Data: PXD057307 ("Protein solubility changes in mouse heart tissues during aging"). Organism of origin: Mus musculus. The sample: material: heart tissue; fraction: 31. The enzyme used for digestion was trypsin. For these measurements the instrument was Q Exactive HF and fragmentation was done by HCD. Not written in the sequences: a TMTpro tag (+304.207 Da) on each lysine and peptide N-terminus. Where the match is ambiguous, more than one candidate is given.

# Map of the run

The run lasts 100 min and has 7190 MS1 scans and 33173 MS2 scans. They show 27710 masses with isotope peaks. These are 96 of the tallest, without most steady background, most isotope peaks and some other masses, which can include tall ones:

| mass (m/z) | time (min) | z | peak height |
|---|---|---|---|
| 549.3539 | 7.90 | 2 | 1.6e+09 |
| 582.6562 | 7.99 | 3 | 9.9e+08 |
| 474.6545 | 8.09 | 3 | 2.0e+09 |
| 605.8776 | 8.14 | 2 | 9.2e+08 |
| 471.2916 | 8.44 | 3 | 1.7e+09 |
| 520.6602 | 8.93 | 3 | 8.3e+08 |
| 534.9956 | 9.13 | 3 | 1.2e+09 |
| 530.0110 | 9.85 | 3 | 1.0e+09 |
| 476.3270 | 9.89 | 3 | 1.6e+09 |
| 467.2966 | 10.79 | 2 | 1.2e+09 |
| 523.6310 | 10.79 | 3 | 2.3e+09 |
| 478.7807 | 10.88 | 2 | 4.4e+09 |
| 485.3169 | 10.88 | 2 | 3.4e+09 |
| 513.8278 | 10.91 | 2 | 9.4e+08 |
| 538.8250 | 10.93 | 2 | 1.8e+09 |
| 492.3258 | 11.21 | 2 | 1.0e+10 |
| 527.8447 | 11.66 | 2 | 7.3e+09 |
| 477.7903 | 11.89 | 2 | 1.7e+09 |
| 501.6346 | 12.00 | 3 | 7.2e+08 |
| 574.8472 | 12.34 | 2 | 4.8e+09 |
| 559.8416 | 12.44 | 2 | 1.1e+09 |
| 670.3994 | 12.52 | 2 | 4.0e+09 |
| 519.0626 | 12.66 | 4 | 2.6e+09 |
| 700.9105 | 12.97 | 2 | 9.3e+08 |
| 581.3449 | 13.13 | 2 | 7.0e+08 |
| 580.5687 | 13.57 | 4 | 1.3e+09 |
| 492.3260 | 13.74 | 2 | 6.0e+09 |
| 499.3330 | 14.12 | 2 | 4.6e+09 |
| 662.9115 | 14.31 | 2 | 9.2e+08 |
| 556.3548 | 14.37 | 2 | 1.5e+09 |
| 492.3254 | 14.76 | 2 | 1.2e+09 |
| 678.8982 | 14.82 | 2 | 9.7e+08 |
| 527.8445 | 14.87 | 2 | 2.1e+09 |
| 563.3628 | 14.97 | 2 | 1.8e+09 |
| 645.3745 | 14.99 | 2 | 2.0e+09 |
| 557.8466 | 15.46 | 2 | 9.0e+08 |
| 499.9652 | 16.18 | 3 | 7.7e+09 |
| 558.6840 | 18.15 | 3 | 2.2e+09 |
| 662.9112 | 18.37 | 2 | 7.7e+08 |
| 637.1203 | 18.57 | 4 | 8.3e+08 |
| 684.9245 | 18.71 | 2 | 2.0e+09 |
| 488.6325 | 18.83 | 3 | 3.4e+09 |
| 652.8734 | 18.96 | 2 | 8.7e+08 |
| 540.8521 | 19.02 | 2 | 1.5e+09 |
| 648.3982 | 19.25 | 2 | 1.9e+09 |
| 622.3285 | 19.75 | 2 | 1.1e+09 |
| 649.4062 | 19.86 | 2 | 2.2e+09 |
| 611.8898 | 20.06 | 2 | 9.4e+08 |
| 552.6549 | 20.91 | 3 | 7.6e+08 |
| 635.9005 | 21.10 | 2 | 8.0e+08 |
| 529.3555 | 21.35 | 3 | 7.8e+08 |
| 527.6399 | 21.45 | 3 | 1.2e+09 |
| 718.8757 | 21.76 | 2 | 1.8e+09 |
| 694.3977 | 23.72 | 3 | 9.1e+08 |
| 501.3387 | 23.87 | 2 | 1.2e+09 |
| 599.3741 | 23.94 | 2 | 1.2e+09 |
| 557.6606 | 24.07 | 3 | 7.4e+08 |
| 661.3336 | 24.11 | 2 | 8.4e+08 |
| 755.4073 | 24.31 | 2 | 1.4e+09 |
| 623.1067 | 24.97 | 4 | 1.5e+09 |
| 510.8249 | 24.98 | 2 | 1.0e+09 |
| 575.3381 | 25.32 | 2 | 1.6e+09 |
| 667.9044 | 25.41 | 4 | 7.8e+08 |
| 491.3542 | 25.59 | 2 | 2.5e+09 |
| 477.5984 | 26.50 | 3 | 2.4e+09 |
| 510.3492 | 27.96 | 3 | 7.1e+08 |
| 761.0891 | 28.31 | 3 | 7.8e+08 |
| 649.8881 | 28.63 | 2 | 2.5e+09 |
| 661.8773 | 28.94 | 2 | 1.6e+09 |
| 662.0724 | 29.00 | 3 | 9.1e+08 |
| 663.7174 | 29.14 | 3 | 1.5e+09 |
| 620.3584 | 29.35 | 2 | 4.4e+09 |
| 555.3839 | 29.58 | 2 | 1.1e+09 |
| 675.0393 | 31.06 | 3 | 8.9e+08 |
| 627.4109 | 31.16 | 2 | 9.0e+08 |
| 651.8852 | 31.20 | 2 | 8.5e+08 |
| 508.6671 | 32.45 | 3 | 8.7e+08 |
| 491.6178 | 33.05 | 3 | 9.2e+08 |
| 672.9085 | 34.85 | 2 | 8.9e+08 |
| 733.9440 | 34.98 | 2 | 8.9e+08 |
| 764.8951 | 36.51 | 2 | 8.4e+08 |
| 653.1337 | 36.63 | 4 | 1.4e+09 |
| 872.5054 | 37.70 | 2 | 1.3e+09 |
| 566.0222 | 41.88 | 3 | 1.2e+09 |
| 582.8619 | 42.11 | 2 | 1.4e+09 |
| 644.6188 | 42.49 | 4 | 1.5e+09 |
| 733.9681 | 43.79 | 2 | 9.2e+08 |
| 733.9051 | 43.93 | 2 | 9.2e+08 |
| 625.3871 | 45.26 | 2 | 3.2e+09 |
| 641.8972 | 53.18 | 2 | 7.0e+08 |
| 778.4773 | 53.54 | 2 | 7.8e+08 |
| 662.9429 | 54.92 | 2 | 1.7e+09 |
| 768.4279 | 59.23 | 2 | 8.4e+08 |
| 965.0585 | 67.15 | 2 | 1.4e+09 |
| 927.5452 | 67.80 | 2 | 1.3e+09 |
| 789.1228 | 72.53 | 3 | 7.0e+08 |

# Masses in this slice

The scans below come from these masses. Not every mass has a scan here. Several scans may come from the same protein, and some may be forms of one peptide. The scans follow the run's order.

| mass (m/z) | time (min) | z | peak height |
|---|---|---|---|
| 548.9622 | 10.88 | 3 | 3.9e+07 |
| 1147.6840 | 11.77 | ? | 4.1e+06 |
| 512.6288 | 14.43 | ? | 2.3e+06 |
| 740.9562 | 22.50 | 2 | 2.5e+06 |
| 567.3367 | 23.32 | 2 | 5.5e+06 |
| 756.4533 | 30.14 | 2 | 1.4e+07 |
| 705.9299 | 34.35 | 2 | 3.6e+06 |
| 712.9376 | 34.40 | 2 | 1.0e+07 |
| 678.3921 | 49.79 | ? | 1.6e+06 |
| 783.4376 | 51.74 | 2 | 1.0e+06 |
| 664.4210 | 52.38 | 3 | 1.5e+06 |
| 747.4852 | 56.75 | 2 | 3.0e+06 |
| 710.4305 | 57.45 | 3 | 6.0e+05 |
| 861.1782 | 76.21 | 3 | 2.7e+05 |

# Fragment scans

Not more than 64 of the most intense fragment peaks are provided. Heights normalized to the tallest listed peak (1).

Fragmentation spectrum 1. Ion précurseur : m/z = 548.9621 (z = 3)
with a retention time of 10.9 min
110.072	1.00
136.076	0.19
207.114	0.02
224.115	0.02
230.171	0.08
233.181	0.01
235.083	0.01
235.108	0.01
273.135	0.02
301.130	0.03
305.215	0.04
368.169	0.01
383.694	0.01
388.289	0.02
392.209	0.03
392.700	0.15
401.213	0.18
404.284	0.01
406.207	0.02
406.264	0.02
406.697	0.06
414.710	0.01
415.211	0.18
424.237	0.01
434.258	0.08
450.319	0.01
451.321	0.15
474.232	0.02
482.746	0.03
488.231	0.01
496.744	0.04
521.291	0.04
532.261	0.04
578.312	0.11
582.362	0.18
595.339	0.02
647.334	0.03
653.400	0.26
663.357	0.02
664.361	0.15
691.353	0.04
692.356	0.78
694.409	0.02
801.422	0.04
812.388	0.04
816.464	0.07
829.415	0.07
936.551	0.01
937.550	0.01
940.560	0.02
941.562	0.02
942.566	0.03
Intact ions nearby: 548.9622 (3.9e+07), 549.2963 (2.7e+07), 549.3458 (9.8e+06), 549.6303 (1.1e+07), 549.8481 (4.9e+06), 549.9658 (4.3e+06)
Peak identities: 451.321 [y1 +K], 582.362 [y2 +M], 653.400 [y3 +A], 816.464 [y4 +Y], 434.258 [b1 +E], 521.291 [b2 +S], 578.312 [b3 +G], 692.356 [b4 +N], 829.415 [b5 +H], 415.211 [b5^2+], 496.744 [b6^2+ +Y], 532.261 [b7^2+ +A], 812.388 [b5-NH3], 406.207 [b5-H2O^2+], 406.697 [b5-NH3^2+], 488.231 [b6-NH3^2+], 406.264 [a1], 664.361 [a4], 801.422 [a5], 207.114 [internal YA-CO], 235.108 [internal YA], 273.135 [internal HY-CO], 301.130 [internal HY], 110.072 [H immonium], 136.076 [Y immonium], 305.215 [cleaved tag]
Suggested sequence: ESGNHYAMK - 0.99

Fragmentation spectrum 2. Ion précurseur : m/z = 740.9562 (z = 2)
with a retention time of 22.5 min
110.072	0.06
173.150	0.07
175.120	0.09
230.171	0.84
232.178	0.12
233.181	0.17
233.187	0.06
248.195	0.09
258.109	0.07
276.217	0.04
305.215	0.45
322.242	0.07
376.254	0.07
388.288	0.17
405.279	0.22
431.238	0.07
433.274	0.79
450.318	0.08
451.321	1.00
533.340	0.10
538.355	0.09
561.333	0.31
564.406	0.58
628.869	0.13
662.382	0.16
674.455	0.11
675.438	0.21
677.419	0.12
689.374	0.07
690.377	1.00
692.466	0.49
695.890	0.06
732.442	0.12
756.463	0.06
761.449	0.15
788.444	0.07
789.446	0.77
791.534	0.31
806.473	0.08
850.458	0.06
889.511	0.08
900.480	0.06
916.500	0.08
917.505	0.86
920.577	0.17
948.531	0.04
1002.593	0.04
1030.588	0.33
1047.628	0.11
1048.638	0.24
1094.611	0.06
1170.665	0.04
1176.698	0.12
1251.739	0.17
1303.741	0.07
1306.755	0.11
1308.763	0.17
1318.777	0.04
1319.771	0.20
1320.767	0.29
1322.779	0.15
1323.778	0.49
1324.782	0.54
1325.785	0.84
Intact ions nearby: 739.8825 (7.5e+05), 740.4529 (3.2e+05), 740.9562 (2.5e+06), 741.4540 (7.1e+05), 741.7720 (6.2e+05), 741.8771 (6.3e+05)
Peak identities: 451.321 [y1 +K], 564.406 [y2 +L], 692.466 [y3 +Q], 791.534 [y4 +V], 920.577 [y5 +E], 1048.638 [y6 +Q], 433.274 [b1 +Q], 561.333 [b2 +Q], 690.377 [b3 +E], 789.446 [b4 +V], 917.505 [b5 +Q], 1030.588 [b6 +L], 674.455 [y3-H2O], 675.438 [y3-NH3], 900.480 [b5-NH3], 405.279 [a1], 533.340 [a2], 662.382 [a3], 761.449 [a4], 889.511 [a5], 1002.593 [a6], 732.442 [p-NH3^2+], 258.109 [internal QE], 305.215 [cleaved tag]
Suggested sequence: QQEVQLK - 0.99

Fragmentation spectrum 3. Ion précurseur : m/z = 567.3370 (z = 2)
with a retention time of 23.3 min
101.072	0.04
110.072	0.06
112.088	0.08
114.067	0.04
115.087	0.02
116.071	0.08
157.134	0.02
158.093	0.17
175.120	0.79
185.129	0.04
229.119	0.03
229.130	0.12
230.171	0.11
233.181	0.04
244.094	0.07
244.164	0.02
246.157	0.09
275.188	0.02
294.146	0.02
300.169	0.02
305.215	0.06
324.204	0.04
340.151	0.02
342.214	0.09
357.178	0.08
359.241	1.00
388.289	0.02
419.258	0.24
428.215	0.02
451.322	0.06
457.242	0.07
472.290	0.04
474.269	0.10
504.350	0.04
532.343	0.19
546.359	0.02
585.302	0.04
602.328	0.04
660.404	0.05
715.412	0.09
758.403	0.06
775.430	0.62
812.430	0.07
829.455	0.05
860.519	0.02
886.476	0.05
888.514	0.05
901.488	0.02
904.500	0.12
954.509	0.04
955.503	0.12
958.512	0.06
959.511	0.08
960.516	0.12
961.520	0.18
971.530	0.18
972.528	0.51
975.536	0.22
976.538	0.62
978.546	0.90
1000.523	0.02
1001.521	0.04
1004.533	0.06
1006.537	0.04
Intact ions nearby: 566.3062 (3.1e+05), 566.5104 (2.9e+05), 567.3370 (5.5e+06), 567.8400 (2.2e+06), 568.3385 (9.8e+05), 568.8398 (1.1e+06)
Peak identities: 175.120 [y1 +R], 246.157 [y2 +A], 359.241 [y3 +L], 474.269 [y4 +D], 602.328 [y5 +Q], 715.412 [y6 +L], 419.258 [b1 +N], 532.343 [b2 +L], 660.404 [b3 +Q], 775.430 [b4 +D], 888.514 [b5 +L], 158.093 [y1-NH3], 229.130 [y2-NH3], 342.214 [y3-NH3], 457.242 [y4-NH3], 585.302 [y5-NH3], 758.403 [b4-NH3], 504.350 [a2], 860.519 [a5], 157.134 [internal LA-CO], 185.129 [internal LA], 229.119 [internal DL], 244.094 [internal QD], 357.178 [internal LQD], 428.215 [internal QDLA], 101.072 [Q immonium], 112.088 [R-NH3 immonium], 305.215 [cleaved tag]
Suggested sequence: NLQDLAR - 0.99

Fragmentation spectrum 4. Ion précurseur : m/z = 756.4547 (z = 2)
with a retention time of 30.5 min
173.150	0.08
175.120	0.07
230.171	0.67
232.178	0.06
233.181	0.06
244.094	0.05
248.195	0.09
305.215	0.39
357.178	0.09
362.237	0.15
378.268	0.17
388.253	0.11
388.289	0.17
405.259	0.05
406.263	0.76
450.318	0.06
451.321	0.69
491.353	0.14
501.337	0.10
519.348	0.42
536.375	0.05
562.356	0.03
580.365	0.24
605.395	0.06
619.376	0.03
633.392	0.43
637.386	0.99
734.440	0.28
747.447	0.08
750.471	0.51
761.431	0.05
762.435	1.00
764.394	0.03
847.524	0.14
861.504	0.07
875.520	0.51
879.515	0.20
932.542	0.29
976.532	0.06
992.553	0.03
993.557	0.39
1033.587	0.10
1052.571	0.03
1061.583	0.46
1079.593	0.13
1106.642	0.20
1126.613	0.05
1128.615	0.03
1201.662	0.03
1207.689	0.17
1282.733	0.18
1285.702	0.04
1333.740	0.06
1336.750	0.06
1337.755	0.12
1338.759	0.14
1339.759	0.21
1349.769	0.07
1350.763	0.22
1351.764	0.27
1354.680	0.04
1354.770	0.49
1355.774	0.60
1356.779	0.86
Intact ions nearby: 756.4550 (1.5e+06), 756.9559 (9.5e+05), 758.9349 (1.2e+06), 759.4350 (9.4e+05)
Peak identities: 451.321 [y1 +K], 580.365 [y2 +E], 637.386 [y3 +G], 750.471 [y4 +L], 879.515 [y5 +E], 993.557 [y6 +N], 1106.642 [y7 +I], 406.263 [b1 +T], 519.348 [b2 +I], 633.392 [b3 +N], 762.435 [b4 +E], 875.520 [b5 +L], 932.542 [b6 +G], 1061.583 [b7 +E], 562.356 [y2-H2O], 619.376 [y3-H2O], 861.504 [y5-H2O], 976.532 [y6-NH3], 501.337 [b2-H2O], 378.268 [a1], 491.353 [a2], 605.395 [a3], 734.440 [a4], 847.524 [a5], 1033.587 [a7], 747.447 [p-H2O^2+], 244.094 [internal NE], 357.178 [internal INE], 305.215 [cleaved tag]
Suggested sequence: TINELGEK - 0.99

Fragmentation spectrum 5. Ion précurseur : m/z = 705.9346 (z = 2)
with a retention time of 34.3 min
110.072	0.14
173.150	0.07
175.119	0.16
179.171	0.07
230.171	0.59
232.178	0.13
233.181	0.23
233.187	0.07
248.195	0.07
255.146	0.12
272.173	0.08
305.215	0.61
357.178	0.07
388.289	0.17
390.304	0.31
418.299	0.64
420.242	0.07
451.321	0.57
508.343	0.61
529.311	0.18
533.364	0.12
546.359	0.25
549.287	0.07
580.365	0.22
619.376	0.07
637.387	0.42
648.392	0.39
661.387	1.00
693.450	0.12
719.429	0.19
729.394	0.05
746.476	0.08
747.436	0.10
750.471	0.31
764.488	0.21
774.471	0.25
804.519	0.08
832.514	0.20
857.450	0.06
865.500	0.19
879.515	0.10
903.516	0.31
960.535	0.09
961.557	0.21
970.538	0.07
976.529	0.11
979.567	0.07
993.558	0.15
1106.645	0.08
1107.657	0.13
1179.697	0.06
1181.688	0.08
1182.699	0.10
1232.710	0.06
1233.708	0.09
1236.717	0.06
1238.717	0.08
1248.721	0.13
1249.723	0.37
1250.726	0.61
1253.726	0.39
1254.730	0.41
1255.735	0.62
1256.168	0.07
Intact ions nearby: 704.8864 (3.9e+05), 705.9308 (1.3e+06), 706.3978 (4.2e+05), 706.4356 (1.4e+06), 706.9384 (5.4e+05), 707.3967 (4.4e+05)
Peak identities: 451.321 [y1 +K], 508.343 [y2 +G], 637.387 [y3 +E], 750.471 [y4 +I], 865.500 [y5 +D], 993.558 [y6 +Q], 418.299 [b1 +L], 546.359 [b2 +Q], 661.387 [b3 +D], 774.471 [b4 +I], 903.516 [b5 +E], 960.535 [b6 +G], 619.376 [y3-H2O], 976.529 [y6-NH3], 390.304 [a1], 746.476 [a4], 357.178 [internal QDI], 305.215 [cleaved tag]
Suggested sequence: LQDIEGK - 0.90

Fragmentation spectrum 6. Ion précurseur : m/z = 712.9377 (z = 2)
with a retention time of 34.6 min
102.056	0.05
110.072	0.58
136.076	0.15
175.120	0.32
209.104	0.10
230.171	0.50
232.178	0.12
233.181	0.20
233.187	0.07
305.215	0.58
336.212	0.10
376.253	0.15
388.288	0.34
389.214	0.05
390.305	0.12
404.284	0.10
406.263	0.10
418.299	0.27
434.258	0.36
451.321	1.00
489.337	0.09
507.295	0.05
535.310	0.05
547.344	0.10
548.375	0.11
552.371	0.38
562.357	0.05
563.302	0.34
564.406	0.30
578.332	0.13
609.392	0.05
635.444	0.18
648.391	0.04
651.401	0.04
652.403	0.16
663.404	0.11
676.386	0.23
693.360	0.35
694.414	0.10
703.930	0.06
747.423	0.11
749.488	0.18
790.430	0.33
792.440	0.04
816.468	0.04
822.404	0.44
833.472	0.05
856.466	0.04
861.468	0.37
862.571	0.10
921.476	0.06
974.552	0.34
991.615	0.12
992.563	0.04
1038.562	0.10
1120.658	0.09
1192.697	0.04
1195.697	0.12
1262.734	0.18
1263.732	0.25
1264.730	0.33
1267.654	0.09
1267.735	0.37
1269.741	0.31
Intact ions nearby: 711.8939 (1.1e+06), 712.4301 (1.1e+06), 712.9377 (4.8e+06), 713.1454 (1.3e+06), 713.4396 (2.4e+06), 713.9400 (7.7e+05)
Peak identities: 451.321 [y1 +K], 564.406 [y2 +L], 635.444 [y3 +A], 749.488 [y4 +N], 862.571 [y5 +L], 991.615 [y6 +E], 434.258 [b1 +E], 563.302 [b2 +E], 676.386 [b3 +L], 790.430 [b4 +N], 861.468 [b5 +A], 974.552 [b6 +L], 406.263 [a1], 535.310 [a2], 648.391 [a3], 833.472 [a5], 703.930 [p-H2O^2+], 102.056 [E immonium], 305.215 [cleaved tag]
Suggested sequence: EELNALK - 0.99

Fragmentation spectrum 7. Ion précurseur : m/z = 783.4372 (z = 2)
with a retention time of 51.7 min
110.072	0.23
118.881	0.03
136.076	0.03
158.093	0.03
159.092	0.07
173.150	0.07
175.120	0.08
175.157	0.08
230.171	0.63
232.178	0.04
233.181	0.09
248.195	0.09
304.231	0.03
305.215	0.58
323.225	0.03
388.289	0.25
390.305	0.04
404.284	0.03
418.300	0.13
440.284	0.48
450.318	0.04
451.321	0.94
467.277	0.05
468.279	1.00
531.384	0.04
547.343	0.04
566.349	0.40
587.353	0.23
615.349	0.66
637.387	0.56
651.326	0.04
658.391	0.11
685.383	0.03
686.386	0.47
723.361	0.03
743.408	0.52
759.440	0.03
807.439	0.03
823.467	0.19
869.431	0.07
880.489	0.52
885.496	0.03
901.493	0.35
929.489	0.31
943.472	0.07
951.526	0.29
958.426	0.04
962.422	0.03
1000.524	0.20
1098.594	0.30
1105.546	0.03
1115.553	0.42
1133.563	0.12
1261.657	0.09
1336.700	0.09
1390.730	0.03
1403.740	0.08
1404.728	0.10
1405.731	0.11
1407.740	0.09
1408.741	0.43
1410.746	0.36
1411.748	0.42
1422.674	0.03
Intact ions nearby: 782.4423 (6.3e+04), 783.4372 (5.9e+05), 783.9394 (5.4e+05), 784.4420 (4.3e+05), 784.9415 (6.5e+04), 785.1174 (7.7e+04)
Peak identities: 451.321 [y1 +K], 566.349 [y2 +D], 637.387 [y3 +A], 823.467 [y4 +W], 880.489 [y5 +G], 951.526 [y6 +A], 1098.594 [y7 +F], 468.279 [b1 +Y], 615.349 [b2 +F], 686.386 [b3 +A], 743.408 [b4 +G], 929.489 [b5 +W], 1000.524 [b6 +A], 1115.553 [b7 +D], 440.284 [a1], 587.353 [a2], 658.391 [a3], 901.493 [a5], 136.076 [Y immonium], 159.092 [W immonium], 305.215 [cleaved tag]
Suggested sequence: YFAGWADK - 0.99

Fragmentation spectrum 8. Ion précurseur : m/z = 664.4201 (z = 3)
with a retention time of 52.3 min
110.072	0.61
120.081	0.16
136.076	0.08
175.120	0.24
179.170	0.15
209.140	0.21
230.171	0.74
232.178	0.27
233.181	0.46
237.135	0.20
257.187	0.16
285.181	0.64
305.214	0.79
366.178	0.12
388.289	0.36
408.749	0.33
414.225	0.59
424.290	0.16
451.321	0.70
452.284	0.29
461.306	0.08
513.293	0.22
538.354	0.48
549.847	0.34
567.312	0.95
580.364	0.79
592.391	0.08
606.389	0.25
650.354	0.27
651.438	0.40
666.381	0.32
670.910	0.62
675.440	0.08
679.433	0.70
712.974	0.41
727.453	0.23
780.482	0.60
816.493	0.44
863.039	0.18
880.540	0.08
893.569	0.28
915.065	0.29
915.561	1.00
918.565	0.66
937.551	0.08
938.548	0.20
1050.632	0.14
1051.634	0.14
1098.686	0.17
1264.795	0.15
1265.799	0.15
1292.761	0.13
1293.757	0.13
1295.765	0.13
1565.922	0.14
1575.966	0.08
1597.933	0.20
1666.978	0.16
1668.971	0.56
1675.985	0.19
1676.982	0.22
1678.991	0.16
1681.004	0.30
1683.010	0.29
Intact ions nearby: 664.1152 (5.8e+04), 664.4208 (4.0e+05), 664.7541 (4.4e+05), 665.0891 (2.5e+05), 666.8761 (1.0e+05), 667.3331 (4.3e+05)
Peak identities: 538.354 [y2 +KS], 651.438 [y3 +I], 780.482 [y4 +E], 893.569 [y5 +I], 712.974 [y7^2+ +VK], 452.284 [b1 +F], 567.312 [b2 +D], 666.381 [b3 +V], 1098.686 [b4 +K], 549.847 [b4^2+], 606.389 [b5^2+ +I], 670.910 [b6^2+ +E], 727.453 [b7^2+ +I], 424.290 [a1], 675.440 [internal KIE], 120.081 [F immonium], 305.214 [cleaved tag]
Suggested sequence: FDVKIEIKS - 0.99

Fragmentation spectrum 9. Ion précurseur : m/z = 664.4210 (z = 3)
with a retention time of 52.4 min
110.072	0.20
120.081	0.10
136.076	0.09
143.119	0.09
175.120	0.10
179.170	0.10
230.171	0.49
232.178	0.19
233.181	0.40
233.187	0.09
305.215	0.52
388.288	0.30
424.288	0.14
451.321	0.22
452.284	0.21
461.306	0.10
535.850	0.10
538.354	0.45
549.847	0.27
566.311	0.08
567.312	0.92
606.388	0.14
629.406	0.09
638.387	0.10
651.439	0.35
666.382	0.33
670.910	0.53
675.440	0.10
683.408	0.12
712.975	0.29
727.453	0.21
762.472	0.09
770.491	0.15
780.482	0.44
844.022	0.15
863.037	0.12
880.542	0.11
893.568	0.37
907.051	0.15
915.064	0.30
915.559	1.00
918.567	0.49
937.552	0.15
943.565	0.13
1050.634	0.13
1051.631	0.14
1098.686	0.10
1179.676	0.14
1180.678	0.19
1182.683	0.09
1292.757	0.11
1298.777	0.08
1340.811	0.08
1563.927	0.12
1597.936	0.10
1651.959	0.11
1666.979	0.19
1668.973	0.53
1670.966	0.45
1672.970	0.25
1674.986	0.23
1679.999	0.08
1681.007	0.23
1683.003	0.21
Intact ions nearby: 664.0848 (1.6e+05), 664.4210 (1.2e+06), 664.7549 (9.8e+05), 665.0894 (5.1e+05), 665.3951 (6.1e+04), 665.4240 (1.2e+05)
Same precursor as scan 8 and at about the same time. The peaks in common include scan 8's b5^2+, b6^2+, b7^2+, y2, y3, y4, y5 and y7^2+.
Peak identities: 538.354 [y2 +KS], 651.439 [y3 +I], 780.482 [y4 +E], 893.568 [y5 +I], 712.975 [y7^2+ +VK], 770.491 [y8^2+ +D], 452.284 [b1 +F], 567.312 [b2 +D], 666.382 [b3 +V], 1098.686 [b4 +K], 549.847 [b4^2+], 606.388 [b5^2+ +I], 1340.811 [b6 +E], 670.910 [b6^2+], 727.453 [b7^2+ +I], 762.472 [y4-H2O], 424.288 [a1], 638.387 [a3], 675.440 [internal KIE], 120.081 [F immonium], 305.215 [cleaved tag]
Suggested sequence: FDVKIEIKS - 0.99

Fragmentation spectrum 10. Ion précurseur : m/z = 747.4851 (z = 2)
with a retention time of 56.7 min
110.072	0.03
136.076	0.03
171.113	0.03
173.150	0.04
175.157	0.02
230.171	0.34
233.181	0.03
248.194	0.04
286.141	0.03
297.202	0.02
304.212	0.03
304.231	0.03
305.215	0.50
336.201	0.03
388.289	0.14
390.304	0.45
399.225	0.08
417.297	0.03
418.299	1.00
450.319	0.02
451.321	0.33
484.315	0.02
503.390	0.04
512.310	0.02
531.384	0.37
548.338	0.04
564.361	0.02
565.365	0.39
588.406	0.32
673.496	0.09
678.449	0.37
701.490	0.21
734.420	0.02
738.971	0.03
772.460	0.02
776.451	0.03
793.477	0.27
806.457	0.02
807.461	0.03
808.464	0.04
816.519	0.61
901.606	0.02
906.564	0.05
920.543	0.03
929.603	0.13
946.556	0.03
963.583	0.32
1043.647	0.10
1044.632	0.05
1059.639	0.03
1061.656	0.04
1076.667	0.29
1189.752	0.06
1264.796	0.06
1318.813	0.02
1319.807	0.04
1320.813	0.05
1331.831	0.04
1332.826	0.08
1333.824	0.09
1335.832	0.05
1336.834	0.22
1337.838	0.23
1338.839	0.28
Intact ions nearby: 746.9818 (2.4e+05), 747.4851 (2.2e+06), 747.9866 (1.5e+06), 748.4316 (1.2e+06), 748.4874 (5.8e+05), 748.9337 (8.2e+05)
Peak identities: 451.321 [y1 +K], 565.365 [y2 +N], 678.449 [y3 +I], 793.477 [y4 +D], 906.564 [y5 +I], 963.583 [y6 +G], 1076.667 [y7 +I], 418.299 [b1 +I], 531.384 [b2 +I], 588.406 [b3 +G], 701.490 [b4 +I], 816.519 [b5 +D], 929.603 [b6 +I], 1043.647 [b7 +N], 548.338 [y2-NH3], 776.451 [y4-NH3], 946.556 [y6-NH3], 1059.639 [y7-NH3], 390.304 [a1], 503.390 [a2], 673.496 [a4], 901.606 [a6], 738.971 [p-NH3^2+], 171.113 [internal IG], 286.141 [internal GID], 399.225 [internal IGID], 305.215 [cleaved tag]
Suggested sequence: IIGIDINK - 0.99

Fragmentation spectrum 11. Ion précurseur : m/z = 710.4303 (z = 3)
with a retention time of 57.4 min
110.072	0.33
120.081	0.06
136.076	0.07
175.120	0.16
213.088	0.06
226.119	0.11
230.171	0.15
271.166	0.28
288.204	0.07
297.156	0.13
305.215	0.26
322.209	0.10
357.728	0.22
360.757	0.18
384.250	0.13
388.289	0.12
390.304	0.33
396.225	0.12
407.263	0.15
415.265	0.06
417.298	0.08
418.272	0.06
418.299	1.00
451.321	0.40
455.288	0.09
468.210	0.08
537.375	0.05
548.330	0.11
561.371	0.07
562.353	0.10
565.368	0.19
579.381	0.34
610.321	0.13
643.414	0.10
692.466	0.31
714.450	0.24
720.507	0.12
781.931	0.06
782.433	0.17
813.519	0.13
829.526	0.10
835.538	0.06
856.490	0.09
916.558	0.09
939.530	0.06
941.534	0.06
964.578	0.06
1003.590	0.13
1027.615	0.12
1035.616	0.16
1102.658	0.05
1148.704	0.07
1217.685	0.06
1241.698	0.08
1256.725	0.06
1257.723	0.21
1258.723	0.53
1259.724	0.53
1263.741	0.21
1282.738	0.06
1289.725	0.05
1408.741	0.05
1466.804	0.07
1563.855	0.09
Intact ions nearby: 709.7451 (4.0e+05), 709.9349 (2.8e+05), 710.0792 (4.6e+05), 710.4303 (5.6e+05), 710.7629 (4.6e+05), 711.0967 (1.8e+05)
Peak identities: 451.321 [y1 +K], 579.381 [y2 +Q], 692.466 [y3 +L], 829.526 [y4 +H], 415.265 [y4^2+], 916.558 [y5 +S], 1003.590 [y6 +S], 1102.658 [y7 +V], 1217.685 [y8 +D], 856.490 [y13^2+], 418.299 [b1 +I], 643.414 [b3 +PQ], 714.450 [b4 +A], 813.519 [b5 +V], 1027.615 [b7 +VD], 561.371 [y2-H2O], 562.353 [y2-NH3], 1282.738 [b10-H2O], 390.304 [a1], 226.119 [internal PQ], 297.156 [internal PQA], 396.225 [internal PQAV], 610.321 [internal PQAVVD], 110.072 [H immonium], 305.215 [cleaved tag]
Suggested sequence: IPQAVVDVSSHLQK - 0.99

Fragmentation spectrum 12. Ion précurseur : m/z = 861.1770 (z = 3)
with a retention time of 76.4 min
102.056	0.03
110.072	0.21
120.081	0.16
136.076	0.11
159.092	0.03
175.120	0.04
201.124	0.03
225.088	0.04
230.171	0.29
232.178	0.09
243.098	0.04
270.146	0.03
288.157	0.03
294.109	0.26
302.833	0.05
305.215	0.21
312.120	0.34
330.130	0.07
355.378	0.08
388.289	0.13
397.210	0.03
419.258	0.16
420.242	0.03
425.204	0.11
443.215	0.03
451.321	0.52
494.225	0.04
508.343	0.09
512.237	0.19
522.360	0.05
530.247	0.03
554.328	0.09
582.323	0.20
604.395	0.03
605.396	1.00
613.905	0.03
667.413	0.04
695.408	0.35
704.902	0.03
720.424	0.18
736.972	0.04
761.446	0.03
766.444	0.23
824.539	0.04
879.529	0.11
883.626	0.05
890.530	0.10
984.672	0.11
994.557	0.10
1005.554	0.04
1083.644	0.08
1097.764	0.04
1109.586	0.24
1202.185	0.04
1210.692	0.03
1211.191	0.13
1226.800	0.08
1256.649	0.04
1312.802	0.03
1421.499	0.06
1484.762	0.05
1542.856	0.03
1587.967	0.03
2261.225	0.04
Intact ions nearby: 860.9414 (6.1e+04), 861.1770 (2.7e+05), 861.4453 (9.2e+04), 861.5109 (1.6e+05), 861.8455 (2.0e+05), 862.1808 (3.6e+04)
Peak identities: 451.321 [y1 +K], 883.626 [y2 +K], 984.672 [y3 +T], 1097.764 [y4 +L], 1226.800 [y5 +E], 613.905 [y5^2+], 736.972 [y7^2+ +FV], 1587.967 [y8 +D], 419.258 [b1 +N], 582.323 [b2 +Y], 695.408 [b3 +I], 766.444 [b4 +A], 879.529 [b5 +L], 994.557 [b6 +D], 1109.586 [b7 +D], 1256.649 [b8 +F], 1484.762 [b10 +VE], 605.396 [y5-NH3^2+], 554.328 [a2], 667.413 [a3], 102.056 [E immonium], 120.081 [F immonium], 136.076 [Y immonium], 305.215 [cleaved tag]
Suggested sequence: NYIALDDFVELTKK - 0.99

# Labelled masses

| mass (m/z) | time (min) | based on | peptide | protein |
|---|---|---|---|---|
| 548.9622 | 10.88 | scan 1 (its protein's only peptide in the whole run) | ESGNHYAMK | Prkaca (rests on one peptide) |
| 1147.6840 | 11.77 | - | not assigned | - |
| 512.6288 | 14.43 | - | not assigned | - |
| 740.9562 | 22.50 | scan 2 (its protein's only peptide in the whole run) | QQEVQLK | Txlng (rests on one peptide) |
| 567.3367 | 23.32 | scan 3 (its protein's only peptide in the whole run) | NLQDLAR | Pcmtd1 (rests on one peptide) |
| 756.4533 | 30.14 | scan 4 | TINELGEK | Dlst |
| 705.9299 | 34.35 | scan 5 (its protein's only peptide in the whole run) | LQDIEGK | Cyp20a1 (rests on one peptide) |
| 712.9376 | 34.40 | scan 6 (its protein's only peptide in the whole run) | EELNALK | Lrrfip1 (rests on one peptide) |
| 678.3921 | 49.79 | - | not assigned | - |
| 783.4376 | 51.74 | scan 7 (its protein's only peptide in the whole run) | YFAGWADK | Aldh1a7 (or a close relative) (rests on one peptide) |
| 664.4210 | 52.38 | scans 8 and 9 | FDVKIEIKS | Atp1b1 |
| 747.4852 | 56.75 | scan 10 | IIGIDINK | Adh5 (or a close relative) |
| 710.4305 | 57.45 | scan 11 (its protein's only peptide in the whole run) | IPQAVVDVSSHLQK | Lrrc8c (rests on one peptide) |
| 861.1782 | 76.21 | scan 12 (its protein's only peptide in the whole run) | NYIALDDFVELTKK | Wfs1 (rests on one peptide) |